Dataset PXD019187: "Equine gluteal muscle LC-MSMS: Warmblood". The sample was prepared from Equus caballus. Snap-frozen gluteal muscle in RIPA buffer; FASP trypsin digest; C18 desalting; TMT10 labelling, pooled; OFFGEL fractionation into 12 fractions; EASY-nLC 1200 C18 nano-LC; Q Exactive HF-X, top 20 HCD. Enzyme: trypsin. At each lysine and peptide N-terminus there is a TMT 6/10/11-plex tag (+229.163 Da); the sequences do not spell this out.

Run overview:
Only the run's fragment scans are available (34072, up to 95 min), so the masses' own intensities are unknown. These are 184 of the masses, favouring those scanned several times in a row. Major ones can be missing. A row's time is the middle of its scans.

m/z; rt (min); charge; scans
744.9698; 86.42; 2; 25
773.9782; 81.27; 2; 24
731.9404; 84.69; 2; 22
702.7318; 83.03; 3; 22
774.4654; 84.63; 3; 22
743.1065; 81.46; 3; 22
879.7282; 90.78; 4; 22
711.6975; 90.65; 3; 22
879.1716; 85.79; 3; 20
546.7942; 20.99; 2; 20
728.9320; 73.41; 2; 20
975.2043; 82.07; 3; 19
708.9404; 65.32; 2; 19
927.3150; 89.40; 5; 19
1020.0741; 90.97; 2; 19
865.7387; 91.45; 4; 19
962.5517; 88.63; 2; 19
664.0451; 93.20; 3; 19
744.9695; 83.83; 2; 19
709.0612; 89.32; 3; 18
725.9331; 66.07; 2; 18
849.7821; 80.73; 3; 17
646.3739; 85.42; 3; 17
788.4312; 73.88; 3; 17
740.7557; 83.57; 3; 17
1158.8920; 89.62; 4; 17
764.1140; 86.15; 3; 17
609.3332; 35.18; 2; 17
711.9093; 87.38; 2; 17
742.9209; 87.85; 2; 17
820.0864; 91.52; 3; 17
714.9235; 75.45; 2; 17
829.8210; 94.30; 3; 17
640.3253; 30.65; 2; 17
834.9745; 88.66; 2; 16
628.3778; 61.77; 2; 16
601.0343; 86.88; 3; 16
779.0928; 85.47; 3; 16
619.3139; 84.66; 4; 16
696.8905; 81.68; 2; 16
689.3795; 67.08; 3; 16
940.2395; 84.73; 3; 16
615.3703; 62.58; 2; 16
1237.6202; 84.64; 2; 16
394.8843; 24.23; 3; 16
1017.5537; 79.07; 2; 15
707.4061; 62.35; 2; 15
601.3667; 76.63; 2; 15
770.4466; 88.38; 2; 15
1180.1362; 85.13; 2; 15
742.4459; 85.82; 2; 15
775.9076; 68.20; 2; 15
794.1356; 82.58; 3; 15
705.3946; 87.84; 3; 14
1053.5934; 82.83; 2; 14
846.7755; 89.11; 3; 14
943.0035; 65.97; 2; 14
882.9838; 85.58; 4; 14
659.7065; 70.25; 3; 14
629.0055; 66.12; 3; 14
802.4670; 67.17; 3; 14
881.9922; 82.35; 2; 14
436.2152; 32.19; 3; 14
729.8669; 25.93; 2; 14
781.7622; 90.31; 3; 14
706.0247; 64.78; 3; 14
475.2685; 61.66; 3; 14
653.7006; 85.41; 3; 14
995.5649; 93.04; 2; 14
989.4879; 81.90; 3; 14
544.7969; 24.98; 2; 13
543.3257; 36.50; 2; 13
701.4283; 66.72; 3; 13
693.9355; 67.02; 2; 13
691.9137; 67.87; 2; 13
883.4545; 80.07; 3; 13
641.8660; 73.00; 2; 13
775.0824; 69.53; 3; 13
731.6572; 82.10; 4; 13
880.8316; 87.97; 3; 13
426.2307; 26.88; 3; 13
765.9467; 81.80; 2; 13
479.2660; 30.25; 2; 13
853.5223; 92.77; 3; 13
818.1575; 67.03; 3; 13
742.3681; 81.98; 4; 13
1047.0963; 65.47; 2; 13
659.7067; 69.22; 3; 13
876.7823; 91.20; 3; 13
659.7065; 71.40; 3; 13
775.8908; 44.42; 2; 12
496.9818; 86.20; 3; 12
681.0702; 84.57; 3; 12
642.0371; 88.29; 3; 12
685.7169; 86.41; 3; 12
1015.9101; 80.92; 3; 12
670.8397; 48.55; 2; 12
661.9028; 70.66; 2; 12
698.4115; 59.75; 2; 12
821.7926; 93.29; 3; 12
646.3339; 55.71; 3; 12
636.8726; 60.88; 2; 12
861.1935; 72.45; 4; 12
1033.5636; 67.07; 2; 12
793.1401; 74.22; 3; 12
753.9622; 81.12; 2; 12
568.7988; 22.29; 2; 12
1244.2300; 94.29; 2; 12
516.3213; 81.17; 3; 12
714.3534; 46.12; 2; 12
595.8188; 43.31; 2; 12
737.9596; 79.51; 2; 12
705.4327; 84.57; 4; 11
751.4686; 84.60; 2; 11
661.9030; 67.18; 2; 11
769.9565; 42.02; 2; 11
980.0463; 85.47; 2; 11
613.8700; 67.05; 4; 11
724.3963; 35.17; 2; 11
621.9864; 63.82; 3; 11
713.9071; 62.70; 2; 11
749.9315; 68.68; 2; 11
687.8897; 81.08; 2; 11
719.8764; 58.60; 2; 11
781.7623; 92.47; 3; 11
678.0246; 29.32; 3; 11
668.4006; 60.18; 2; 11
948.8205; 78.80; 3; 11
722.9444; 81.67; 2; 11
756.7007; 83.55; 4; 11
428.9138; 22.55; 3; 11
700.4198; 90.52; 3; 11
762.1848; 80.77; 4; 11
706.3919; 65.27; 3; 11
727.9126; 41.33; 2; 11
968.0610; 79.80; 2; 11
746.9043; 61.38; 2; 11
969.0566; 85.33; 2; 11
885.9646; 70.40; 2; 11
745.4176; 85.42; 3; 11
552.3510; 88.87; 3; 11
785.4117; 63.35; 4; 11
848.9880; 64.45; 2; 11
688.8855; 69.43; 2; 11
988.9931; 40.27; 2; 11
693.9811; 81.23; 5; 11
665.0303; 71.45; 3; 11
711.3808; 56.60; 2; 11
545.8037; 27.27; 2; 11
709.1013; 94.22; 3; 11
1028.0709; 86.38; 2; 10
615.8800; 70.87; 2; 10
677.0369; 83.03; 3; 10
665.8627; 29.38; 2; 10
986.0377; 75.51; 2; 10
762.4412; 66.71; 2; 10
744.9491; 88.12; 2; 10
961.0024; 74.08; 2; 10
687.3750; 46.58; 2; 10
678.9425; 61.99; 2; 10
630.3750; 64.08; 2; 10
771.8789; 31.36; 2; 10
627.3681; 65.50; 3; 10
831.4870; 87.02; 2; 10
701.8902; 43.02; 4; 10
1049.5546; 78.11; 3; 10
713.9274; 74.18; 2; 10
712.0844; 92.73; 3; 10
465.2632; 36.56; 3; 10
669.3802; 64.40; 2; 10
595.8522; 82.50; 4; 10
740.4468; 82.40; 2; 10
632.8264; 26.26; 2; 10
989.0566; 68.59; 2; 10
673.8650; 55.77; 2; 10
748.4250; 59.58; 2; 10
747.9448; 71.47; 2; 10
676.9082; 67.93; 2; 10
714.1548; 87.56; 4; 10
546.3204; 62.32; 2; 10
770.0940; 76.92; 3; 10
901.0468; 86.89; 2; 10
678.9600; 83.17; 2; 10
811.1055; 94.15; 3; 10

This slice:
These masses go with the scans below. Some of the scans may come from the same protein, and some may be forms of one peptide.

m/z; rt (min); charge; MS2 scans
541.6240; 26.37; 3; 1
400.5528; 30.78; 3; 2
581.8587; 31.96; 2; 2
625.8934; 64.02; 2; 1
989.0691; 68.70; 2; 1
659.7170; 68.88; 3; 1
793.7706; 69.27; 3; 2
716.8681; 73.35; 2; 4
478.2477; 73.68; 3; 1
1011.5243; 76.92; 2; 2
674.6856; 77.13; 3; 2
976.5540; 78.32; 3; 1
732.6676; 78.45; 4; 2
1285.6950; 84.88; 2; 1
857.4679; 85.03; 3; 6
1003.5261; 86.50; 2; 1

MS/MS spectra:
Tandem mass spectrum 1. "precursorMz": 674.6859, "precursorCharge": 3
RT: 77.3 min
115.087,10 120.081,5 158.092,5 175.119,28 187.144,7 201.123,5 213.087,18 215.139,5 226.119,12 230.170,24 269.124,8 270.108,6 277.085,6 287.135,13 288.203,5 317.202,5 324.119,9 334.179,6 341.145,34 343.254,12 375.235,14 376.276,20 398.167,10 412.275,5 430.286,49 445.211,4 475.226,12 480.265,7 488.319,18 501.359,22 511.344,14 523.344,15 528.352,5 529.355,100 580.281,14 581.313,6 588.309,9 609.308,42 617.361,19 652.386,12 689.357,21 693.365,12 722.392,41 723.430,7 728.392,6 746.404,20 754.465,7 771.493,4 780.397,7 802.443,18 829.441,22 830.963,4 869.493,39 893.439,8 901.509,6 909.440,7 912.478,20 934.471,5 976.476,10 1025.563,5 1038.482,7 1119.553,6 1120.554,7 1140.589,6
Candidate sequences:
#1 LSVPQDLM[Oxidation]M[Oxidation]EELSLR: 99%
Source protein: Myozenin 3 (MYOZ3, A0A9L0T8Z0)
Fragment annotation: [(175.119, "y(1)"), (288.203, "y(2)"), (375.235, "y(3)"), (488.319, "y(4)"), (617.361, "y(5)"), (746.404, "y(6)"), (893.439, "y(7)"), (343.254, "b(1)"), (430.286, "b(2)"), (529.355, "b(3)"), (754.465, "b(5)"), (869.493, "b(6)"), (158.092, "y(1)-NH3"), (728.392, "y(6)-H2O"), (829.441, "y(7)-CH4SO"), (976.476, "y(8)-CH4SO"), (412.275, "b(2)-H2O"), (511.344, "b(3)-H2O"), (501.359, "a(3)"), (201.123, "int(LS)"), (226.119, "int(PQ)"), (277.085, "int(M[Oxidation]E)"), (341.145, "int(PQD)"), (230.170, "whole tag")]

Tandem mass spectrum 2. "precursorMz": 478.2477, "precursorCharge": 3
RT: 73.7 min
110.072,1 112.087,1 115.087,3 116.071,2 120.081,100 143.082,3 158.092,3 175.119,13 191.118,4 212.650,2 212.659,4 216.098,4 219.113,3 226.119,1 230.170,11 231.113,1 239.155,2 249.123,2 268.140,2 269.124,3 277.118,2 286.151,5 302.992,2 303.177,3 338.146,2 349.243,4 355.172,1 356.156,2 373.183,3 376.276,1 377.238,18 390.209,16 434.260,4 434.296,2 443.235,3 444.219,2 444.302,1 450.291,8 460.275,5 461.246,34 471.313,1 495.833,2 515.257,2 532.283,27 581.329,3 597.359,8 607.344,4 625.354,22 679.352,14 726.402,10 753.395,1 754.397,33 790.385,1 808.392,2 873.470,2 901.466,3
Candidate sequences:
#1 FTFEFAASQR: 99%
Source protein: Myozenin 3 (MYOZ3, A0A9L0T8Z0)
Fragment annotation: [(175.119, "y(1)"), (303.177, "y(2)"), (390.209, "y(3)"), (461.246, "y(4)"), (532.283, "y(5)"), (679.352, "y(6)"), (808.392, "y(7)"), (377.238, "b(1)"), (625.354, "b(3)"), (754.397, "b(4)"), (901.466, "b(5)"), (158.092, "y(1)-NH3"), (286.151, "y(2)-NH3"), (373.183, "y(3)-NH3"), (443.235, "y(4)-H2O"), (444.219, "y(4)-NH3"), (515.257, "y(5)-NH3"), (790.385, "y(7)-H2O"), (460.275, "b(2)-H2O"), (607.344, "b(3)-H2O"), (349.243, "a(1)"), (450.291, "a(2)"), (597.359, "a(3)"), (726.402, "a(4)"), (873.470, "a(5)"), (115.087, "int(AA-CO)"), (143.082, "int(AA)"), (191.118, "int(FA-CO)"), (216.098, "int(SQ)"), (219.113, "int(FA)"), (231.113, "int(TF-H2O)"), (249.123, "int(TF)"), (277.118, "int(FE)"), (112.087, "immonium R-NH3"), (120.081, "immonium F"), (230.170, "whole tag")]

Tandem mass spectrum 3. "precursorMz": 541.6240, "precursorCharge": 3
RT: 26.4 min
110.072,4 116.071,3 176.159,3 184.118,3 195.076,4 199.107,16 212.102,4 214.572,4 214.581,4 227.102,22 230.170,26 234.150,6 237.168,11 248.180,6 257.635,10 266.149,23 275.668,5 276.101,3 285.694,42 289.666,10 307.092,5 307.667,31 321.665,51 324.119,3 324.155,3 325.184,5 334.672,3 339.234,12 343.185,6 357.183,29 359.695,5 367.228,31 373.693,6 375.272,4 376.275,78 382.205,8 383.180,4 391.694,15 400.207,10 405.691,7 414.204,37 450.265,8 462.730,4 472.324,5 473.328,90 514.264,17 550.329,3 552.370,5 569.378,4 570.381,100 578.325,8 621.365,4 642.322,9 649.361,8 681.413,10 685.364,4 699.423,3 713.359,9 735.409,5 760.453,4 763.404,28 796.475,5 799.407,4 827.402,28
Candidate sequences:
#1 HM[Oxidation]QANPEPPK: 99%
Source protein: Ras suppressor protein 1 (RSU1, A0A5K1ULU6)
Fragment annotation: [(376.275, "y(1)"), (473.328, "y(2)"), (237.168, "y(2)++"), (570.381, "y(3)"), (285.694, "y(3)++"), (699.423, "y(4)"), (796.475, "y(5)"), (367.228, "b(1)"), (184.118, "b(1)++"), (514.264, "b(2)"), (257.635, "b(2)++"), (642.322, "b(3)"), (321.665, "b(3)++"), (713.359, "b(4)"), (357.183, "b(4)++"), (827.402, "b(5)"), (414.204, "b(5)++"), (462.730, "b(6)++"), (552.370, "y(3)-H2O"), (681.413, "y(4)-H2O"), (450.265, "b(2)-CH4SO"), (578.325, "b(3)-CH4SO"), (649.361, "b(4)-CH4SO"), (763.404, "b(5)-CH4SO"), (405.691, "b(5)-NH3++"), (339.234, "a(1)"), (685.364, "a(4)"), (799.407, "a(5)"), (199.107, "int(PE-CO)"), (212.102, "int(NP)"), (227.102, "int(PE)"), (276.101, "int(M[Oxidation]Q)"), (324.155, "int(PEP)"), (110.072, "immonium H"), (230.170, "whole tag")]

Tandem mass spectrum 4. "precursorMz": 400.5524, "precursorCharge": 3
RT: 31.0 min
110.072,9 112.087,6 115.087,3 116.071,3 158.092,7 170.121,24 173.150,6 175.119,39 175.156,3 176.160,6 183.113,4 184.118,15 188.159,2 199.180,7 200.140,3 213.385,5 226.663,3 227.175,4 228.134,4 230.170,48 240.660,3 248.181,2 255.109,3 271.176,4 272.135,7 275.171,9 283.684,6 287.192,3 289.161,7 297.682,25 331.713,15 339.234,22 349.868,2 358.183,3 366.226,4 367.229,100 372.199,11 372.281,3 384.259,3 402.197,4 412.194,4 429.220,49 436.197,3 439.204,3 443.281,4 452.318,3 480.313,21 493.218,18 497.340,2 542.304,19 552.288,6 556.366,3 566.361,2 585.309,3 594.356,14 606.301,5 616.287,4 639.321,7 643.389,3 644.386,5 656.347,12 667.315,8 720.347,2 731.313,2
Candidate sequences:
#1 HLNLGM[Oxidation]NR: 99%
Source protein: Ras suppressor protein 1 (RSU1, A0A5K1ULU6)
Fragment annotation: [(175.119, "y(1)"), (289.161, "y(2)"), (436.197, "y(3)"), (493.218, "y(4)"), (606.301, "y(5)"), (720.347, "y(6)"), (367.229, "b(1)"), (184.118, "b(1)++"), (480.313, "b(2)"), (240.660, "b(2)++"), (594.356, "b(3)"), (297.682, "b(3)++"), (158.092, "y(1)-NH3"), (272.135, "y(2)-NH3"), (372.199, "y(3)-CH4SO"), (429.220, "y(4)-CH4SO"), (542.304, "y(5)-CH4SO"), (656.347, "y(6)-CH4SO"), (339.234, "a(1)"), (452.318, "a(2)"), (566.361, "a(3)"), (200.140, "int(LN-CO)"), (228.134, "int(LN)"), (110.072, "immonium H"), (112.087, "immonium R-NH3"), (230.170, "whole tag")]

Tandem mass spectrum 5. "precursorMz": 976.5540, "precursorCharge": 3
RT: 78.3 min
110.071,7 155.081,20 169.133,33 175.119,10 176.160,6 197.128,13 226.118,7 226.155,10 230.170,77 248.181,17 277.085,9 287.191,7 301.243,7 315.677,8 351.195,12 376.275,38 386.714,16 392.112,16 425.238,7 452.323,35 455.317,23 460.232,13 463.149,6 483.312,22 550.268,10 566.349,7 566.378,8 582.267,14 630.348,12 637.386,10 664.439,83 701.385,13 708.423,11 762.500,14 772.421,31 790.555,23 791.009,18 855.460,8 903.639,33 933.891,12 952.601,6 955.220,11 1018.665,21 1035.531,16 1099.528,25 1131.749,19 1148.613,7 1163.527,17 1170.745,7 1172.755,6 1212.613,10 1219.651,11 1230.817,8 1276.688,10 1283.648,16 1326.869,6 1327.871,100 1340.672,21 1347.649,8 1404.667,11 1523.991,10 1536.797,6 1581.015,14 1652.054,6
Candidate sequences:
#1 GPVM[Oxidation]AAM[Oxidation]EDLAGPVPVLDLGKK: 99%
Source protein: Myozenin 3 (MYOZ3, A0A9L0T8Z0)
Fragment annotation: [(376.275, "y(1)"), (790.555, "y(3)"), (903.639, "y(4)"), (452.323, "y(4)++"), (1018.665, "y(5)"), (1131.749, "y(6)"), (566.378, "y(6)++"), (1230.817, "y(7)"), (1327.871, "y(8)"), (664.439, "y(8)++"), (1523.991, "y(10)"), (762.500, "y(10)++"), (1581.015, "y(11)"), (791.009, "y(11)++"), (1652.054, "y(12)"), (287.191, "b(1)"), (483.312, "b(3)"), (630.348, "b(4)"), (701.385, "b(5)"), (772.421, "b(6)"), (1163.527, "b(9)"), (1347.649, "b(11)"), (1404.667, "b(12)"), (1276.688, "b(21)++"), (566.349, "b(4)-CH4SO"), (637.386, "b(5)-CH4SO"), (708.423, "b(6)-CH4SO"), (855.460, "b(7)-CH4SO"), (1099.528, "b(9)-CH4SO"), (1212.613, "b(10)-CH4SO"), (1283.648, "b(11)-CH4SO"), (1340.672, "b(12)-CH4SO"), (1536.797, "b(14)-CH4SO"), (455.317, "a(3)"), (955.220, "precursor-CH4SO+++"), (155.081, "int(GP)"), (169.133, "int(PV-CO)"), (197.128, "int(PV)"), (226.118, "int(AGP)"), (277.085, "int(M[Oxidation]E)"), (392.112, "int(M[Oxidation]ED)"), (425.238, "int(PVLD)"), (463.149, "int(AM[Oxidation]ED)"), (230.170, "whole tag")]

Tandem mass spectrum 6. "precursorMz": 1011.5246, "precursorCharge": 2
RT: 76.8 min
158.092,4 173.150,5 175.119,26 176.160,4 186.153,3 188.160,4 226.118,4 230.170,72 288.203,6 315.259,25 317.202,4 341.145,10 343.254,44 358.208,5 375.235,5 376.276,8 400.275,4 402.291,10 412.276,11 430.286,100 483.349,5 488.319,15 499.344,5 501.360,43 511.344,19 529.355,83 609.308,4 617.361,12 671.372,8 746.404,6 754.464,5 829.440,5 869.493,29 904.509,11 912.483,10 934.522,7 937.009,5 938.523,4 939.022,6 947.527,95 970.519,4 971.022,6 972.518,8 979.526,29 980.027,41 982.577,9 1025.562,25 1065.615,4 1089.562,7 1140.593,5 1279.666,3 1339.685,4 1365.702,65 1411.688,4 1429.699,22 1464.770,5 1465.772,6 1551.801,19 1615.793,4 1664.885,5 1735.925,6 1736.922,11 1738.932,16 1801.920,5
Same neutral mass as scan 1, in a different charge state. Recurring here: that scan's b(5), b(6), y(1), y(2), y(3), y(4), y(5) and y(6).
Candidate sequences:
#1 LSVPQDLM[Oxidation]M[Oxidation]EELSLR: 99%
Source protein: Myozenin 3 (MYOZ3, A0A9L0T8Z0)
Fragment annotation: [(175.119, "y(1)"), (288.203, "y(2)"), (375.235, "y(3)"), (488.319, "y(4)"), (617.361, "y(5)"), (746.404, "y(6)"), (343.254, "b(1)"), (430.286, "b(2)"), (529.355, "b(3)"), (754.464, "b(5)"), (869.493, "b(6)"), (982.577, "b(7)"), (158.092, "y(1)-NH3"), (358.208, "y(3)-NH3"), (829.440, "y(7)-CH4SO"), (1089.562, "y(9)-CH4SO"), (1429.699, "y(12)-CH4SO"), (1615.793, "y(14)-CH4SO"), (412.276, "b(2)-H2O"), (511.344, "b(3)-H2O"), (1065.615, "b(8)-CH4SO"), (315.259, "a(1)"), (402.291, "a(2)"), (501.360, "a(3)"), (979.526, "precursor-CH4SO++"), (226.118, "int(PQ)"), (341.145, "int(PQD)"), (230.170, "whole tag"), (980.027, "precursor-CH4SO++ isotope")]

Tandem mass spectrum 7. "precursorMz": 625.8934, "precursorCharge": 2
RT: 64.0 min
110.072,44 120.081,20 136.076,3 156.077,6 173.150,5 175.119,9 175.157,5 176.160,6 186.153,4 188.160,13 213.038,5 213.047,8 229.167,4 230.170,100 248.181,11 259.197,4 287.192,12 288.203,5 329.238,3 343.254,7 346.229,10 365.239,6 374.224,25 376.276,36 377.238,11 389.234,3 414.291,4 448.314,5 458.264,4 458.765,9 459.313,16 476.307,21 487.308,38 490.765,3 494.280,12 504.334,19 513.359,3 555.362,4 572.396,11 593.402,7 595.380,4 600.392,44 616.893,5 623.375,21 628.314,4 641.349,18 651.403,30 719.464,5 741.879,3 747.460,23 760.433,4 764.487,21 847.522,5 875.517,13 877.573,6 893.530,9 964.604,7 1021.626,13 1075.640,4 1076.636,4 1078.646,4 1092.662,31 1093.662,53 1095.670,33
Candidate sequences:
#1 GSLLFQK: 99%
Source protein: Myozenin 3 (MYOZ3, A0A9L0T8Z0)
Fragment annotation: [(376.276, "y(1)"), (504.334, "y(2)"), (651.403, "y(3)"), (764.487, "y(4)"), (877.573, "y(5)"), (964.604, "y(6)"), (287.192, "b(1)"), (374.224, "b(2)"), (487.308, "b(3)"), (600.392, "b(4)"), (747.460, "b(5)"), (875.517, "b(6)"), (259.197, "a(1)"), (346.229, "a(2)"), (459.313, "a(3)"), (572.396, "a(4)"), (719.464, "a(5)"), (847.522, "a(6)"), (616.893, "precursor-H2O++"), (120.081, "immonium F"), (230.170, "whole tag")]

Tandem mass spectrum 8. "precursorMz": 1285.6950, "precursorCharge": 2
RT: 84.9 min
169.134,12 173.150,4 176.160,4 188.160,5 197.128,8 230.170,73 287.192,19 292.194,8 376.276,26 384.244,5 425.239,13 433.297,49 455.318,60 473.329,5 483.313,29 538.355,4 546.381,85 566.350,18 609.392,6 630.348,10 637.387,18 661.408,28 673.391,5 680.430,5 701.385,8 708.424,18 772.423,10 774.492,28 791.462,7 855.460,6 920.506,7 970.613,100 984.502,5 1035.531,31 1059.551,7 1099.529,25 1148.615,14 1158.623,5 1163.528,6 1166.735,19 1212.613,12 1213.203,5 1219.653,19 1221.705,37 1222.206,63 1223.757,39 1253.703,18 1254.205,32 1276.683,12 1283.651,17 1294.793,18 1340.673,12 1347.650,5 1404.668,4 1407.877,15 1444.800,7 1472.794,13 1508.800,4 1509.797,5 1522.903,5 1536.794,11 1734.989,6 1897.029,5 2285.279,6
Against scan 5, the neutral mass is about 357.26 Da lighter. Shared peaks include scan 5's b(3), b(4), b(5), b(6), b(9), b(11), b(12) and y(1). Moved by the same mass: scan 5's y(3) to 433.297 (y(2) here), y(4) to 546.381 (y(3) here), y(5) to 661.408 (y(4) here), y(6) to 774.492 (y(5) here), y(8) to 970.613 (y(7) here).
Candidate sequences:
#1 GPVM[Oxidation]AAM[Oxidation]EDLAGPVPVLDLGK: 99%
Source protein: Myozenin 3 (MYOZ3, A0A9L0T8Z0)
Fragment annotation: [(376.276, "y(1)"), (433.297, "y(2)"), (546.381, "y(3)"), (661.408, "y(4)"), (774.492, "y(5)"), (970.613, "y(7)"), (1166.735, "y(9)"), (1223.757, "y(10)"), (1294.793, "y(11)"), (1407.877, "y(12)"), (1522.903, "y(13)"), (287.192, "b(1)"), (384.244, "b(2)"), (483.313, "b(3)"), (630.348, "b(4)"), (701.385, "b(5)"), (772.423, "b(6)"), (1163.528, "b(9)"), (1347.650, "b(11)"), (1404.668, "b(12)"), (1734.989, "y(15)-CH4SO"), (566.350, "b(4)-CH4SO"), (637.387, "b(5)-CH4SO"), (708.424, "b(6)-CH4SO"), (855.460, "b(7)-CH4SO"), (984.502, "b(8)-CH4SO"), (1099.529, "b(9)-CH4SO"), (1212.613, "b(10)-CH4SO"), (1283.651, "b(11)-CH4SO"), (1340.673, "b(12)-CH4SO"), (1536.794, "b(14)-CH4SO"), (455.318, "a(3)"), (673.391, "a(5)"), (1253.703, "precursor-CH4SO++"), (169.134, "int(PV-CO)"), (197.128, "int(PV)"), (425.239, "int(PVLD)"), (230.170, "whole tag"), (1254.205, "precursor-CH4SO++ isotope")]

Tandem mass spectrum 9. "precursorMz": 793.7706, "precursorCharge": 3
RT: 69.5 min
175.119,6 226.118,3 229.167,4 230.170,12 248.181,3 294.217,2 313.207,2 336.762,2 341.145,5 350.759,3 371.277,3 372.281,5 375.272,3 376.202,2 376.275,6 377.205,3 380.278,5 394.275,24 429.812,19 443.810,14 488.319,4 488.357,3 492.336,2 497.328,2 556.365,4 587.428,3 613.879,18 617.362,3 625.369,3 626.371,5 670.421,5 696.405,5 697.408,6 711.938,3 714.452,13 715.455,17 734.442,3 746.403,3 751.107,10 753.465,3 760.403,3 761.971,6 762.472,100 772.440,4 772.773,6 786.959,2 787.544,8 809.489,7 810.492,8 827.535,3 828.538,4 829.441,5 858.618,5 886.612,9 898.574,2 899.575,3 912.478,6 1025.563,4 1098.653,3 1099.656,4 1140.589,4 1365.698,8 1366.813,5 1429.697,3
Against scan 1, the neutral mass is about 357.25 Da heavier. The peaks in common include scan 1's y(1), y(4), y(5) and y(6). Moved by the same mass: that scan's b(2) to 787.544 (b(3) here), b(3) to 886.612 (b(4) here).
Candidate sequences:
#1 KLSVPQDLM[Oxidation]M[Oxidation]EELSLR: 99%
Source protein: Myozenin 3 (MYOZ3, A0A9L0T8Z0)
Fragment annotation: [(175.119, "y(1)"), (488.319, "y(4)"), (617.362, "y(5)"), (746.403, "y(6)"), (587.428, "b(1)"), (294.217, "b(1)++"), (350.759, "b(2)++"), (787.544, "b(3)"), (394.275, "b(3)++"), (886.612, "b(4)"), (443.810, "b(4)++"), (492.336, "b(5)++"), (556.365, "b(6)++"), (613.879, "b(7)++"), (670.421, "b(8)++"), (829.441, "y(7)-CH4SO"), (1429.697, "y(12)-CH4SO"), (858.618, "a(4)"), (772.440, "precursor-CH4SO+++"), (341.145, "int(PQD)"), (230.170, "whole tag"), (772.773, "precursor-CH4SO+++ isotope")]

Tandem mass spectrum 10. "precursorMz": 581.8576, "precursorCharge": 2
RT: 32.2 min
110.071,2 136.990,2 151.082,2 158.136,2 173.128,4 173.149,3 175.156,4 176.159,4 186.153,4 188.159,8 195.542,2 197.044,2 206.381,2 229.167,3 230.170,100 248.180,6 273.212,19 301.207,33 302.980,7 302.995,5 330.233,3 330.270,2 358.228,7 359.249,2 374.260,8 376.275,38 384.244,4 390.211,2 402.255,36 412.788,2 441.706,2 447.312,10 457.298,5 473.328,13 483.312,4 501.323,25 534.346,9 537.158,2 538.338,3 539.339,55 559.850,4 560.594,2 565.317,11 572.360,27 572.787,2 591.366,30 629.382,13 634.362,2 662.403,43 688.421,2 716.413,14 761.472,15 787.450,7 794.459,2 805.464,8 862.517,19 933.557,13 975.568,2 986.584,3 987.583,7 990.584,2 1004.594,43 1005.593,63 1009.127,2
Candidate sequences:
#1 ATVAGSAK: 99%
Source protein: Myozenin 3 (MYOZ3, A0A9L0T8Z0)
Fragment annotation: [(376.275, "y(1)"), (447.312, "y(2)"), (534.346, "y(3)"), (591.366, "y(4)"), (662.403, "y(5)"), (761.472, "y(6)"), (862.517, "y(7)"), (301.207, "b(1)"), (402.255, "b(2)"), (501.323, "b(3)"), (572.360, "b(4)"), (629.382, "b(5)"), (716.413, "b(6)"), (787.450, "b(7)"), (359.249, "y(1)-NH3"), (384.244, "b(2)-H2O"), (483.312, "b(3)-H2O"), (273.212, "a(1)"), (374.260, "a(2)"), (473.328, "a(3)"), (688.421, "a(6)"), (230.170, "whole tag")]

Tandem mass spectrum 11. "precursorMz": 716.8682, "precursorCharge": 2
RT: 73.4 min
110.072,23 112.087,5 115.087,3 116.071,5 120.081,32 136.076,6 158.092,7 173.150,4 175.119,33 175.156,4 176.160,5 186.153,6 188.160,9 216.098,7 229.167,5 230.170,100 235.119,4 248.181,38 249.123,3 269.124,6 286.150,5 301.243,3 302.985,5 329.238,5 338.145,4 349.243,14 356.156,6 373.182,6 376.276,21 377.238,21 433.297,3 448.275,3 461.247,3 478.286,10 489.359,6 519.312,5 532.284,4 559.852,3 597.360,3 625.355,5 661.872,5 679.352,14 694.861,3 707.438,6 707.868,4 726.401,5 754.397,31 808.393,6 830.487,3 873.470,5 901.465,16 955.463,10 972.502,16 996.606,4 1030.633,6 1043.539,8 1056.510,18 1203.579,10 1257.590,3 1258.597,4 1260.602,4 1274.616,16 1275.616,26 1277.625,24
The same neutral mass as scan 2, at another charge and at about the same time. Shared peaks include that scan's b(3), b(4), b(5), y(1), y(4), y(5), y(6) and y(7).
Candidate sequences:
#1 FTFEFAASQR: 99%
Source protein: Myozenin 3 (MYOZ3, A0A9L0T8Z0)
Fragment annotation: [(175.119, "y(1)"), (461.247, "y(4)"), (532.284, "y(5)"), (679.352, "y(6)"), (808.393, "y(7)"), (955.463, "y(8)"), (1056.510, "y(9)"), (377.238, "b(1)"), (478.286, "b(2)"), (625.355, "b(3)"), (754.397, "b(4)"), (901.465, "b(5)"), (972.502, "b(6)"), (1043.539, "b(7)"), (158.092, "y(1)-NH3"), (286.150, "y(2)-NH3"), (373.182, "y(3)-NH3"), (349.243, "a(1)"), (597.360, "a(3)"), (726.401, "a(4)"), (873.470, "a(5)"), (707.868, "precursor-H2O++"), (112.087, "immonium R-NH3"), (120.081, "immonium F"), (230.170, "whole tag")]

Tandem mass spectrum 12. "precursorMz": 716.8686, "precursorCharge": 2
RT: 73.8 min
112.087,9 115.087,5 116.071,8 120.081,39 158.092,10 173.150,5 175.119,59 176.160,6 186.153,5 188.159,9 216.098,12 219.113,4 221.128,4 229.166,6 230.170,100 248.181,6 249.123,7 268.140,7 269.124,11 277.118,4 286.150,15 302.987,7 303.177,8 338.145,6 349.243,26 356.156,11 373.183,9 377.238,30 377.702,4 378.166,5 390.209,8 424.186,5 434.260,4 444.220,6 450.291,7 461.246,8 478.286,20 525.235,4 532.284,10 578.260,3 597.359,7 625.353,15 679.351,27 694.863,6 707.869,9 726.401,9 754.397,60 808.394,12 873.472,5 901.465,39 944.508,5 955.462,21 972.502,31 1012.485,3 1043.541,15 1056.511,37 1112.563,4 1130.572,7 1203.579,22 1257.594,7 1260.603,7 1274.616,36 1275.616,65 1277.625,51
The same precursor as scan 11 and at about the same time. The peaks in common include scan 11's b(7), y(1), y(4), y(5), y(6), y(7), y(8) and y(9).
Candidate sequences:
#1 FTFEFAASQR: 99%
Source protein: Myozenin 3 (MYOZ3, A0A9L0T8Z0)
Fragment annotation: [(175.119, "y(1)"), (303.177, "y(2)"), (390.209, "y(3)"), (461.246, "y(4)"), (532.284, "y(5)"), (679.351, "y(6)"), (808.394, "y(7)"), (955.462, "y(8)"), (1056.511, "y(9)"), (377.238, "b(1)"), (478.286, "b(2)"), (625.353, "b(3)"), (754.397, "b(4)"), (901.465, "b(5)"), (972.502, "b(6)"), (1043.541, "b(7)"), (1130.572, "b(8)"), (158.092, "y(1)-NH3"), (286.150, "y(2)-NH3"), (373.183, "y(3)-NH3"), (444.220, "y(4)-NH3"), (1112.563, "b(8)-H2O"), (349.243, "a(1)"), (450.291, "a(2)"), (597.359, "a(3)"), (726.401, "a(4)"), (873.472, "a(5)"), (944.508, "a(6)"), (707.869, "precursor-H2O++"), (216.098, "int(SQ)"), (219.113, "int(FA)"), (221.128, "int(TF-CO)"), (249.123, "int(TF)"), (277.118, "int(FE)"), (378.166, "int(TFE)"), (424.186, "int(FEF)"), (525.235, "int(TFEF)"), (112.087, "immonium R-NH3"), (120.081, "immonium F"), (230.170, "whole tag")]

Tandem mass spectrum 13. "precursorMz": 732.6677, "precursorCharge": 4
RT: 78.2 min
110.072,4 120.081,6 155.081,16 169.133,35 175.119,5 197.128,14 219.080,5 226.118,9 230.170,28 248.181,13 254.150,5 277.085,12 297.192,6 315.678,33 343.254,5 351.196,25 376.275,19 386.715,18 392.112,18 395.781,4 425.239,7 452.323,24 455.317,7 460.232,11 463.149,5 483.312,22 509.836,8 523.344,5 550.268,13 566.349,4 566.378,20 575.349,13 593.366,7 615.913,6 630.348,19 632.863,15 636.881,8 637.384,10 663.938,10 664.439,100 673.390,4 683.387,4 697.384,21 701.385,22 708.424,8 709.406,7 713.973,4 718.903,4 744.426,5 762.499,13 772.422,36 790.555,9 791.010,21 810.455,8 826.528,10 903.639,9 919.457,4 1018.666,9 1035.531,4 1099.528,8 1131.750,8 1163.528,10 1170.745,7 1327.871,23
The same neutral mass as scan 5, in a different charge state and at about the same time. Recurring here: that scan's y(4)++, y(5), y(6), y(6)++, y(8), y(8)++, y(10)++ and y(11)++.
Candidate sequences:
#1 GPVM[Oxidation]AAM[Oxidation]EDLAGPVPVLDLGKK: 99%
Source protein: Myozenin 3 (MYOZ3, A0A9L0T8Z0)
Fragment annotation: [(376.275, "y(1)"), (790.555, "y(3)"), (395.781, "y(3)++"), (903.639, "y(4)"), (452.323, "y(4)++"), (1018.666, "y(5)"), (509.836, "y(5)++"), (1131.750, "y(6)"), (566.378, "y(6)++"), (615.913, "y(7)++"), (1327.871, "y(8)"), (664.439, "y(8)++"), (713.973, "y(9)++"), (762.499, "y(10)++"), (791.010, "y(11)++"), (826.528, "y(12)++"), (483.312, "b(3)"), (630.348, "b(4)"), (701.385, "b(5)"), (772.422, "b(6)"), (919.457, "b(7)"), (1163.528, "b(9)"), (566.349, "b(4)-CH4SO"), (637.384, "b(5)-CH4SO"), (708.424, "b(6)-CH4SO"), (1099.528, "b(9)-CH4SO"), (455.317, "a(3)"), (673.390, "a(5)"), (744.426, "a(6)"), (155.081, "int(GP)"), (169.133, "int(PV-CO)"), (197.128, "int(PV)"), (219.080, "int(M[Oxidation]A)"), (226.118, "int(AGP)"), (254.150, "int(GPV)"), (277.085, "int(M[Oxidation]E)"), (392.112, "int(M[Oxidation]ED)"), (425.239, "int(PVLD)"), (463.149, "int(AM[Oxidation]ED)"), (230.170, "whole tag")]

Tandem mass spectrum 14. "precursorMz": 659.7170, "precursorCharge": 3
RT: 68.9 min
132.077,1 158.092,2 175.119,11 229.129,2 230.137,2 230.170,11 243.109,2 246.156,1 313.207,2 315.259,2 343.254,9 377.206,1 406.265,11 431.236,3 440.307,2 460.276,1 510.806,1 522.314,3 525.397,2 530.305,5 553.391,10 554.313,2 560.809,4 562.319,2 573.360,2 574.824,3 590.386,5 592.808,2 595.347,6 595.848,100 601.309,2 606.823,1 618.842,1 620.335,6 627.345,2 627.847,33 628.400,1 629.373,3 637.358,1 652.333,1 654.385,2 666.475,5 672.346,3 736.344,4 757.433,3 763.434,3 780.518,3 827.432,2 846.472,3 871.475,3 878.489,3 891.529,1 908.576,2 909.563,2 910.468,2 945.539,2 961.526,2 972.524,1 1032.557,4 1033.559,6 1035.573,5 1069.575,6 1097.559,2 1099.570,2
Candidate sequences:
#1 LPILNQPTNQVVANAR: 99%
Source protein: Perilipin-2 (PLIN2, A0A9L0SIZ7)
Fragment annotation: [(175.119, "y(1)"), (246.156, "y(2)"), (431.236, "y(4)"), (530.305, "y(5)"), (629.373, "y(6)"), (757.433, "y(7)"), (871.475, "y(8)"), (972.524, "y(9)"), (1069.575, "y(10)"), (343.254, "b(1)"), (440.307, "b(2)"), (553.391, "b(3)"), (666.475, "b(4)"), (780.518, "b(5)"), (908.576, "b(6)"), (158.092, "y(1)-NH3"), (229.129, "y(2)-NH3"), (315.259, "a(1)"), (525.397, "a(3)"), (230.170, "whole tag")]

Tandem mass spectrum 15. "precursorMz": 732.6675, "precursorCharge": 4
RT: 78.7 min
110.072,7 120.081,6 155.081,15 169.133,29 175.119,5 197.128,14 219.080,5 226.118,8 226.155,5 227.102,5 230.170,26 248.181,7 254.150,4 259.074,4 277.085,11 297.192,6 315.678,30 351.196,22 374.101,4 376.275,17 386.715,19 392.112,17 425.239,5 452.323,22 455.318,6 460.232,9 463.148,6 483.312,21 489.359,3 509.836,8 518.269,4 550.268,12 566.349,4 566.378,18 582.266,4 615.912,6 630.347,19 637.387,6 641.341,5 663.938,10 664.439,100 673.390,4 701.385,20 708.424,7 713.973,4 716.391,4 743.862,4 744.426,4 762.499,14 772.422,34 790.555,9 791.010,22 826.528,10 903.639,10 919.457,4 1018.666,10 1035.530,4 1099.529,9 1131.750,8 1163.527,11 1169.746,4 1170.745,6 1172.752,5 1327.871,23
Same neutral mass as scan 5, at another charge and at about the same time. The peaks in common include that scan's y(4)++, y(5), y(6), y(6)++, y(8), y(8)++, y(10)++ and y(11)++.
Candidate sequences:
#1 GPVM[Oxidation]AAM[Oxidation]EDLAGPVPVLDLGKK: 99%
Source protein: Myozenin 3 (MYOZ3, A0A9L0T8Z0)
Fragment annotation: [(376.275, "y(1)"), (790.555, "y(3)"), (903.639, "y(4)"), (452.323, "y(4)++"), (1018.666, "y(5)"), (509.836, "y(5)++"), (1131.750, "y(6)"), (566.378, "y(6)++"), (615.912, "y(7)++"), (1327.871, "y(8)"), (664.439, "y(8)++"), (713.973, "y(9)++"), (762.499, "y(10)++"), (791.010, "y(11)++"), (826.528, "y(12)++"), (483.312, "b(3)"), (630.347, "b(4)"), (701.385, "b(5)"), (772.422, "b(6)"), (919.457, "b(7)"), (1163.527, "b(9)"), (566.349, "b(4)-CH4SO"), (637.387, "b(5)-CH4SO"), (708.424, "b(6)-CH4SO"), (1099.529, "b(9)-CH4SO"), (455.318, "a(3)"), (673.390, "a(5)"), (744.426, "a(6)"), (155.081, "int(GP)"), (169.133, "int(PV-CO)"), (197.128, "int(PV)"), (219.080, "int(M[Oxidation]A)"), (226.118, "int(AGP)"), (254.150, "int(GPV)"), (259.074, "int(M[Oxidation]E-H2O)"), (277.085, "int(M[Oxidation]E)"), (374.101, "int(M[Oxidation]ED-H2O)"), (392.112, "int(M[Oxidation]ED)"), (425.239, "int(PVLD)"), (463.148, "int(AM[Oxidation]ED)"), (230.170, "whole tag")]

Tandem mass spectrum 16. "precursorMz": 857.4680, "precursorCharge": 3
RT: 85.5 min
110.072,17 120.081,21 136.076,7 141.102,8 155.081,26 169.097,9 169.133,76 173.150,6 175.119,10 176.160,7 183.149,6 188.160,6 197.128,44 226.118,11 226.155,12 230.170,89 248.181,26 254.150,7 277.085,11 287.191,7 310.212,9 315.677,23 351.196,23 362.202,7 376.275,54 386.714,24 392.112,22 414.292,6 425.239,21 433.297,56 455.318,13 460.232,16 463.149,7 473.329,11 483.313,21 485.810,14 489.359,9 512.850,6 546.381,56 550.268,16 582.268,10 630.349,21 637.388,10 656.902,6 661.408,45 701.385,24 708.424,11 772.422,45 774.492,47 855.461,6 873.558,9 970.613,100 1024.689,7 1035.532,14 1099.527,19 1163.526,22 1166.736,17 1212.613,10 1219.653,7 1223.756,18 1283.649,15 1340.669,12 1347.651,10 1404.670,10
Same neutral mass as scan 8, in a different charge state. The peaks in common include that scan's y(1), y(2), y(3), y(4), y(5), y(7), y(9) and y(10).
Candidate sequences:
#1 GPVM[Oxidation]AAM[Oxidation]EDLAGPVPVLDLGK: 99%
Source protein: Myozenin 3 (MYOZ3, A0A9L0T8Z0)
Fragment annotation: [(376.275, "y(1)"), (433.297, "y(2)"), (546.381, "y(3)"), (661.408, "y(4)"), (774.492, "y(5)"), (873.558, "y(6)"), (970.613, "y(7)"), (485.810, "y(7)++"), (1166.736, "y(9)"), (1223.756, "y(10)"), (287.191, "b(1)"), (483.313, "b(3)"), (630.349, "b(4)"), (701.385, "b(5)"), (772.422, "b(6)"), (1163.526, "b(9)"), (1347.651, "b(11)"), (1404.670, "b(12)"), (637.388, "b(5)-CH4SO"), (708.424, "b(6)-CH4SO"), (855.461, "b(7)-CH4SO"), (1099.527, "b(9)-CH4SO"), (1212.613, "b(10)-CH4SO"), (1283.649, "b(11)-CH4SO"), (1340.669, "b(12)-CH4SO"), (455.318, "a(3)"), (155.081, "int(GP)"), (169.133, "int(PV-CO)"), (197.128, "int(PV)"), (226.118, "int(AGP)"), (254.150, "int(GPV)"), (277.085, "int(M[Oxidation]E)"), (310.212, "int(PVL)"), (392.112, "int(M[Oxidation]ED)"), (425.239, "int(PVLD)"), (463.149, "int(AM[Oxidation]ED)"), (230.170, "whole tag")]

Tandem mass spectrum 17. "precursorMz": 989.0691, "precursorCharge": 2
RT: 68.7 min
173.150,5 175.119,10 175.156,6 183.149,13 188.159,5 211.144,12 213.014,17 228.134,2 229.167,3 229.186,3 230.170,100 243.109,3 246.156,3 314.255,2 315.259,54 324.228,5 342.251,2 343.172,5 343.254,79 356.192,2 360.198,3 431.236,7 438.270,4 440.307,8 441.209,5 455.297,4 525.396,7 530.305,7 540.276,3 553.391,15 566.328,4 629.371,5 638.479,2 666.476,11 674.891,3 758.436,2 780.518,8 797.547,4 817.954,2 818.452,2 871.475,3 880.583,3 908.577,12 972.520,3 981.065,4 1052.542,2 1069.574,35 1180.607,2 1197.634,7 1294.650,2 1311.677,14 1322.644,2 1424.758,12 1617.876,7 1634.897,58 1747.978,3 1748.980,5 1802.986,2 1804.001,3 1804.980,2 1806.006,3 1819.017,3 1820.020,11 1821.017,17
The same neutral mass as scan 14, in a different charge state and at about the same time. Shared peaks include scan 14's y(1), y(2), y(4), y(5), y(6), y(8), y(9) and y(10).
Candidate sequences:
#1 LPILNQPTNQVVANAR: 99%
Source protein: Perilipin-2 (PLIN2, A0A9L0SIZ7)
Fragment annotation: [(175.119, "y(1)"), (246.156, "y(2)"), (360.198, "y(3)"), (431.236, "y(4)"), (530.305, "y(5)"), (629.371, "y(6)"), (871.475, "y(8)"), (972.520, "y(9)"), (1069.574, "y(10)"), (1197.634, "y(11)"), (1311.677, "y(12)"), (1424.758, "y(13)"), (1634.897, "y(15)"), (817.954, "y(15)++"), (343.254, "b(1)"), (440.307, "b(2)"), (553.391, "b(3)"), (666.476, "b(4)"), (780.518, "b(5)"), (908.577, "b(6)"), (343.172, "y(3)-NH3"), (1052.542, "y(10)-NH3"), (1180.607, "y(11)-NH3"), (1294.650, "y(12)-NH3"), (1617.876, "y(15)-NH3"), (315.259, "a(1)"), (525.396, "a(3)"), (638.479, "a(4)"), (880.583, "a(6)"), (183.149, "int(PI-CO)"), (211.144, "int(PI)"), (228.134, "int(LN)"), (243.109, "int(NQ)"), (324.228, "int(PIL)"), (356.192, "int(LNQ)"), (438.270, "int(PILN)"), (441.209, "int(NQPT)"), (540.276, "int(PTNQV)"), (566.328, "int(PILNQ)"), (230.170, "whole tag"), (818.452, "y(15)++ isotope")]

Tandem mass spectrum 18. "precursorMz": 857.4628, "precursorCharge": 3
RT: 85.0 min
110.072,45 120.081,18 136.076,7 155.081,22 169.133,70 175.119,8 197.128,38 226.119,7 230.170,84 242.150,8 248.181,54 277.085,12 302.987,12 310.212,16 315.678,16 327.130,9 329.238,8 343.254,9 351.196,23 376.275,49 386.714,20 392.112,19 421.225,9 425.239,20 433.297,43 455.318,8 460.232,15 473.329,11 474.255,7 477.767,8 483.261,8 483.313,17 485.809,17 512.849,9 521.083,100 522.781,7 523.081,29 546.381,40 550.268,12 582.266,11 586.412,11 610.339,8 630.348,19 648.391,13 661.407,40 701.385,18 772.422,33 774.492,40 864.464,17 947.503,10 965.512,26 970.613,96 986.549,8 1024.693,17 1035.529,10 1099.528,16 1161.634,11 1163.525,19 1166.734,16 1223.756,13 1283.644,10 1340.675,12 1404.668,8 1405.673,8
The same neutral mass as scan 8, at another charge and at about the same time. Shared peaks include scan 8's y(1), y(2), y(3), y(4), y(5), y(7), y(9) and y(10).
Candidate sequences:
#1 GPVM[Oxidation]AAM[Oxidation]EDLAGPVPVLDLGK: 99%
Source protein: Myozenin 3 (MYOZ3, A0A9L0T8Z0)
Fragment annotation: [(376.275, "y(1)"), (433.297, "y(2)"), (546.381, "y(3)"), (661.407, "y(4)"), (774.492, "y(5)"), (970.613, "y(7)"), (485.809, "y(7)++"), (1166.734, "y(9)"), (1223.756, "y(10)"), (483.313, "b(3)"), (630.348, "b(4)"), (701.385, "b(5)"), (772.422, "b(6)"), (1163.525, "b(9)"), (1404.668, "b(12)"), (1099.528, "b(9)-CH4SO"), (1283.644, "b(11)-CH4SO"), (1340.675, "b(12)-CH4SO"), (455.318, "a(3)"), (226.119, "int(AGP)"), (242.150, "int(LAG)"), (310.212, "int(PVL)"), (392.112, "int(M[Oxidation]ED)"), (425.239, "int(PVLD)"), (230.170, "whole tag"), (1405.673, "b(12) isotope")]

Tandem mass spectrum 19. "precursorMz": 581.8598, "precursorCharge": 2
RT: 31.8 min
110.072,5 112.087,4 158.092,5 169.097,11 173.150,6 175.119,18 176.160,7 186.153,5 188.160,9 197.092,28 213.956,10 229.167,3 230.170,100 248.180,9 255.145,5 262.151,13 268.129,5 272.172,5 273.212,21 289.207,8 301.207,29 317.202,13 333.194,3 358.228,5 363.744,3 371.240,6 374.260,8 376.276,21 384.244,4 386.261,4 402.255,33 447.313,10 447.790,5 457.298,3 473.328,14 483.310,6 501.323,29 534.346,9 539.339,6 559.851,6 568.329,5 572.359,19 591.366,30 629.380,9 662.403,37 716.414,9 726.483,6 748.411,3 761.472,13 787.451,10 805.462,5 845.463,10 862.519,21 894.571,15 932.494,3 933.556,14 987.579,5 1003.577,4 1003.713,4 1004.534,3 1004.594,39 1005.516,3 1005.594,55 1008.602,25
The same precursor as scan 10 and at about the same time. Shared peaks include that scan's b(7), y(1), y(2), y(3), y(4), y(5), y(6) and y(7).
Candidate sequences:
#1 ATVAGSAK: 99%
Source protein: Myozenin 3 (MYOZ3, A0A9L0T8Z0)
Fragment annotation: [(376.276, "y(1)"), (447.313, "y(2)"), (534.346, "y(3)"), (591.366, "y(4)"), (662.403, "y(5)"), (761.472, "y(6)"), (862.519, "y(7)"), (301.207, "b(1)"), (402.255, "b(2)"), (501.323, "b(3)"), (572.359, "b(4)"), (629.380, "b(5)"), (716.414, "b(6)"), (787.451, "b(7)"), (384.244, "b(2)-H2O"), (483.310, "b(3)-H2O"), (273.212, "a(1)"), (374.260, "a(2)"), (473.328, "a(3)"), (230.170, "whole tag")]

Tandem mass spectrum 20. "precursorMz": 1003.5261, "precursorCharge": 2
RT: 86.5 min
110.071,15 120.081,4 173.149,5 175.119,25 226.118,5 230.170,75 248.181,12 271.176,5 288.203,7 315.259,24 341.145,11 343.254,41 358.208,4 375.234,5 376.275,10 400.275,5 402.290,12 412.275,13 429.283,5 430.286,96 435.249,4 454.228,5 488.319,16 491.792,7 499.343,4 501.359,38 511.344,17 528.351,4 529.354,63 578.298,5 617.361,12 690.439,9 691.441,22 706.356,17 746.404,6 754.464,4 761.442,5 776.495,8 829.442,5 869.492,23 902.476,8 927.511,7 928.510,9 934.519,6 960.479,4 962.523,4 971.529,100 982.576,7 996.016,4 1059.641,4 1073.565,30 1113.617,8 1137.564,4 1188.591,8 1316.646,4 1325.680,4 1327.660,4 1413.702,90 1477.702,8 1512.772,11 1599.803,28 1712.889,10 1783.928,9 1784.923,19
Against scan 6, the neutral mass is about 16.00 Da lighter. Shared peaks include that scan's b(6), b(7), y(1), y(2), y(3), y(4), y(5) and y(6).
Candidate sequences:
#1 LSVPQDLMM[Oxidation]EELSLR: 90%
#2 LSVPQDLM[Oxidation]MEELSLR: 5%
Source protein: Myozenin 3 (MYOZ3, A0A9L0T8Z0)
Fragment annotation (top candidate): [(175.119, "y(1)"), (288.203, "y(2)"), (375.234, "y(3)"), (488.319, "y(4)"), (617.361, "y(5)"), (746.404, "y(6)"), (1137.564, "y(9)"), (1477.702, "y(12)"), (343.254, "b(1)"), (430.286, "b(2)"), (529.354, "b(3)"), (754.464, "b(5)"), (869.492, "b(6)"), (982.576, "b(7)"), (1113.617, "b(8)"), (271.176, "y(2)-NH3"), (358.208, "y(3)-NH3"), (829.442, "y(7)-CH4SO"), (960.479, "y(8)-CH4SO"), (1073.565, "y(9)-CH4SO"), (1188.591, "y(10)-CH4SO"), (1316.646, "y(11)-CH4SO"), (1413.702, "y(12)-CH4SO"), (1512.772, "y(13)-CH4SO"), (1599.803, "y(14)-CH4SO"), (412.275, "b(2)-H2O"), (511.344, "b(3)-H2O"), (315.259, "a(1)"), (402.290, "a(2)"), (501.359, "a(3)"), (971.529, "precursor-CH4SO++"), (226.118, "int(PQ)"), (341.145, "int(PQD)"), (454.228, "int(PQDL)"), (230.170, "whole tag")]

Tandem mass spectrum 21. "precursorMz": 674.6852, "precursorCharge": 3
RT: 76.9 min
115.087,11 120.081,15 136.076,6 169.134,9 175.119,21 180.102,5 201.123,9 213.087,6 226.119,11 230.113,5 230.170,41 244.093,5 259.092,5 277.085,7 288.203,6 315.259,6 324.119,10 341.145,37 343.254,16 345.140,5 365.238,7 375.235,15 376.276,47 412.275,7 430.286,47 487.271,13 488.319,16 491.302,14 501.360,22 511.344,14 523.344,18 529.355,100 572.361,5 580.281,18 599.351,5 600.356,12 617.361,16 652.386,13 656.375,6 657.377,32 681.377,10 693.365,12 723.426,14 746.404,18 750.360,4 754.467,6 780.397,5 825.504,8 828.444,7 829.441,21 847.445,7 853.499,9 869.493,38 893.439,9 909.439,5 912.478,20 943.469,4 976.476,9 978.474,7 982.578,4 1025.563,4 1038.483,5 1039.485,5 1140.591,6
The same neutral mass as scan 6, in a different charge state and at about the same time. Shared peaks include that scan's b(6), b(7), y(1), y(2), y(3), y(4), y(5) and y(6).
Candidate sequences:
#1 LSVPQDLM[Oxidation]M[Oxidation]EELSLR: 99%
Source protein: Myozenin 3 (MYOZ3, A0A9L0T8Z0)
Fragment annotation: [(175.119, "y(1)"), (288.203, "y(2)"), (375.235, "y(3)"), (488.319, "y(4)"), (617.361, "y(5)"), (746.404, "y(6)"), (893.439, "y(7)"), (343.254, "b(1)"), (430.286, "b(2)"), (529.355, "b(3)"), (754.467, "b(5)"), (869.493, "b(6)"), (982.578, "b(7)"), (599.351, "y(5)-H2O"), (829.441, "y(7)-CH4SO"), (976.476, "y(8)-CH4SO"), (412.275, "b(2)-H2O"), (511.344, "b(3)-H2O"), (315.259, "a(1)"), (501.360, "a(3)"), (201.123, "int(LS)"), (226.119, "int(PQ)"), (244.093, "int(QD)"), (259.092, "int(EE)"), (277.085, "int(M[Oxidation]E)"), (341.145, "int(PQD)"), (230.170, "whole tag")]

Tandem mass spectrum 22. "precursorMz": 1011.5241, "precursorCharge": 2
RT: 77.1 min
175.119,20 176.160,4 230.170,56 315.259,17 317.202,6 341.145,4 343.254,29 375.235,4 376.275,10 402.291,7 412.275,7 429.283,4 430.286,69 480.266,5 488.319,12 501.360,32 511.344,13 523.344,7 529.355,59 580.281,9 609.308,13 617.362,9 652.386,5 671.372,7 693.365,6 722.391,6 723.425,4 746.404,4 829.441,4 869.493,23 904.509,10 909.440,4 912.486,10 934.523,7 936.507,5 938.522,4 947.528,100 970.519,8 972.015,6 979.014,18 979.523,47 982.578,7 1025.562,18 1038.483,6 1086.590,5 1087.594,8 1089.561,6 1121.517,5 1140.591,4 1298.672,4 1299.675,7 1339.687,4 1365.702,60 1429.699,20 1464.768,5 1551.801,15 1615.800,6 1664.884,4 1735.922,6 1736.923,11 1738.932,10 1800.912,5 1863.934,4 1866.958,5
The same neutral mass as scan 21, at another charge and at about the same time. The peaks in common include that scan's b(3), b(6), b(7), y(1), y(3), y(4), y(5) and y(6).
Candidate sequences:
#1 LSVPQDLM[Oxidation]M[Oxidation]EELSLR: 99%
Source protein: Myozenin 3 (MYOZ3, A0A9L0T8Z0)
Fragment annotation: [(175.119, "y(1)"), (375.235, "y(3)"), (488.319, "y(4)"), (617.362, "y(5)"), (746.404, "y(6)"), (343.254, "b(1)"), (430.286, "b(2)"), (529.355, "b(3)"), (869.493, "b(6)"), (982.578, "b(7)"), (829.441, "y(7)-CH4SO"), (1089.561, "y(9)-CH4SO"), (1429.699, "y(12)-CH4SO"), (1615.800, "y(14)-CH4SO"), (412.275, "b(2)-H2O"), (511.344, "b(3)-H2O"), (315.259, "a(1)"), (402.291, "a(2)"), (501.360, "a(3)"), (979.523, "precursor-CH4SO++"), (341.145, "int(PQD)"), (230.170, "whole tag")]

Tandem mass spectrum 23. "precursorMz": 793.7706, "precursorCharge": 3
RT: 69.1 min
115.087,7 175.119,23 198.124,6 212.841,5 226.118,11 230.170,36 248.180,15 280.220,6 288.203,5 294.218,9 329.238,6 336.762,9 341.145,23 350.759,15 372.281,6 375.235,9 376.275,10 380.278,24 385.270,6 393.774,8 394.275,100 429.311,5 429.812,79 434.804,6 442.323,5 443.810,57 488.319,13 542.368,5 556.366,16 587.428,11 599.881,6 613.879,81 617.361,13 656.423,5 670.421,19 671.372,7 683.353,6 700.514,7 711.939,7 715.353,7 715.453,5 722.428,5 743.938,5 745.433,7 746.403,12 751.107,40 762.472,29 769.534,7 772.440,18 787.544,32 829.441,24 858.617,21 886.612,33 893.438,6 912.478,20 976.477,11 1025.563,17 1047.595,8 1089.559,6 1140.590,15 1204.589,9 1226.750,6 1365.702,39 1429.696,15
Same precursor as scan 9 and at about the same time. Shared peaks include that scan's b(4)++, b(6)++, b(7)++, b(8)++, y(1), y(4), y(5) and y(6).
Candidate sequences:
#1 KLSVPQDLM[Oxidation]M[Oxidation]EELSLR: 99%
Source protein: Myozenin 3 (MYOZ3, A0A9L0T8Z0)
Fragment annotation: [(175.119, "y(1)"), (288.203, "y(2)"), (375.235, "y(3)"), (488.319, "y(4)"), (617.361, "y(5)"), (746.403, "y(6)"), (893.438, "y(7)"), (587.428, "b(1)"), (294.218, "b(1)++"), (700.514, "b(2)"), (350.759, "b(2)++"), (787.544, "b(3)"), (394.275, "b(3)++"), (886.612, "b(4)"), (443.810, "b(4)++"), (556.366, "b(6)++"), (1226.750, "b(7)"), (613.879, "b(7)++"), (670.421, "b(8)++"), (743.938, "b(9)++"), (829.441, "y(7)-CH4SO"), (976.477, "y(8)-CH4SO"), (1089.559, "y(9)-CH4SO"), (1204.589, "y(10)-CH4SO"), (1429.696, "y(12)-CH4SO"), (769.534, "b(3)-H2O"), (385.270, "b(3)-H2O++"), (434.804, "b(4)-H2O++"), (858.617, "a(4)"), (772.440, "precursor-CH4SO+++"), (198.124, "int(PQ-CO)"), (226.118, "int(PQ)"), (341.145, "int(PQD)"), (230.170, "whole tag")]

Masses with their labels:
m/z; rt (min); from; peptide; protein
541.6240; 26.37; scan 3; HM[Oxidation]QANPEPPK; RSU1
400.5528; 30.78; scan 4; HLNLGM[Oxidation]NR; RSU1
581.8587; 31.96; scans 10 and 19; ATVAGSAK; MYOZ3
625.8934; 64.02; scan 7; GSLLFQK; MYOZ3
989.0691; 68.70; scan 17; LPILNQPTNQVVANAR; PLIN2
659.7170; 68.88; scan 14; LPILNQPTNQVVANAR; PLIN2
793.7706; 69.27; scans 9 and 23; KLSVPQDLM[Oxidation]M[Oxidation]EELSLR; MYOZ3
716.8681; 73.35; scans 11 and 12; FTFEFAASQR; MYOZ3
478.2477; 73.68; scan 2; FTFEFAASQR; MYOZ3
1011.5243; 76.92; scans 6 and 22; LSVPQDLM[Oxidation]M[Oxidation]EELSLR; MYOZ3
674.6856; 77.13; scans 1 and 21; LSVPQDLM[Oxidation]M[Oxidation]EELSLR; MYOZ3
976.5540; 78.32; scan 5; GPVM[Oxidation]AAM[Oxidation]EDLAGPVPVLDLGKK; MYOZ3
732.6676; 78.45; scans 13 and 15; GPVM[Oxidation]AAM[Oxidation]EDLAGPVPVLDLGKK; MYOZ3
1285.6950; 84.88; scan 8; GPVM[Oxidation]AAM[Oxidation]EDLAGPVPVLDLGK; MYOZ3
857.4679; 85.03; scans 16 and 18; GPVM[Oxidation]AAM[Oxidation]EDLAGPVPVLDLGK; MYOZ3
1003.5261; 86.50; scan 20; LSVPQDLMM[Oxidation]EELSLR (site uncertain); MYOZ3

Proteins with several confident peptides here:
- Scans 1, 2, 5, 6, 7, 8, 9, 10, 11, 12, 13, 15, 16, 18, 19, 20, 21, 22 and 23: 7 peptides of Myozenin 3 (MYOZ3, A0A9L0T8Z0). These scans cover residues 8-44, 48-54 and 62-79 of its 245 residues.
- Scans 3 and 4: 2 peptides of Ras suppressor protein 1 (RSU1, A0A5K1ULU6). These scans cover residues 90-97 and 249-258 of its 277 residues.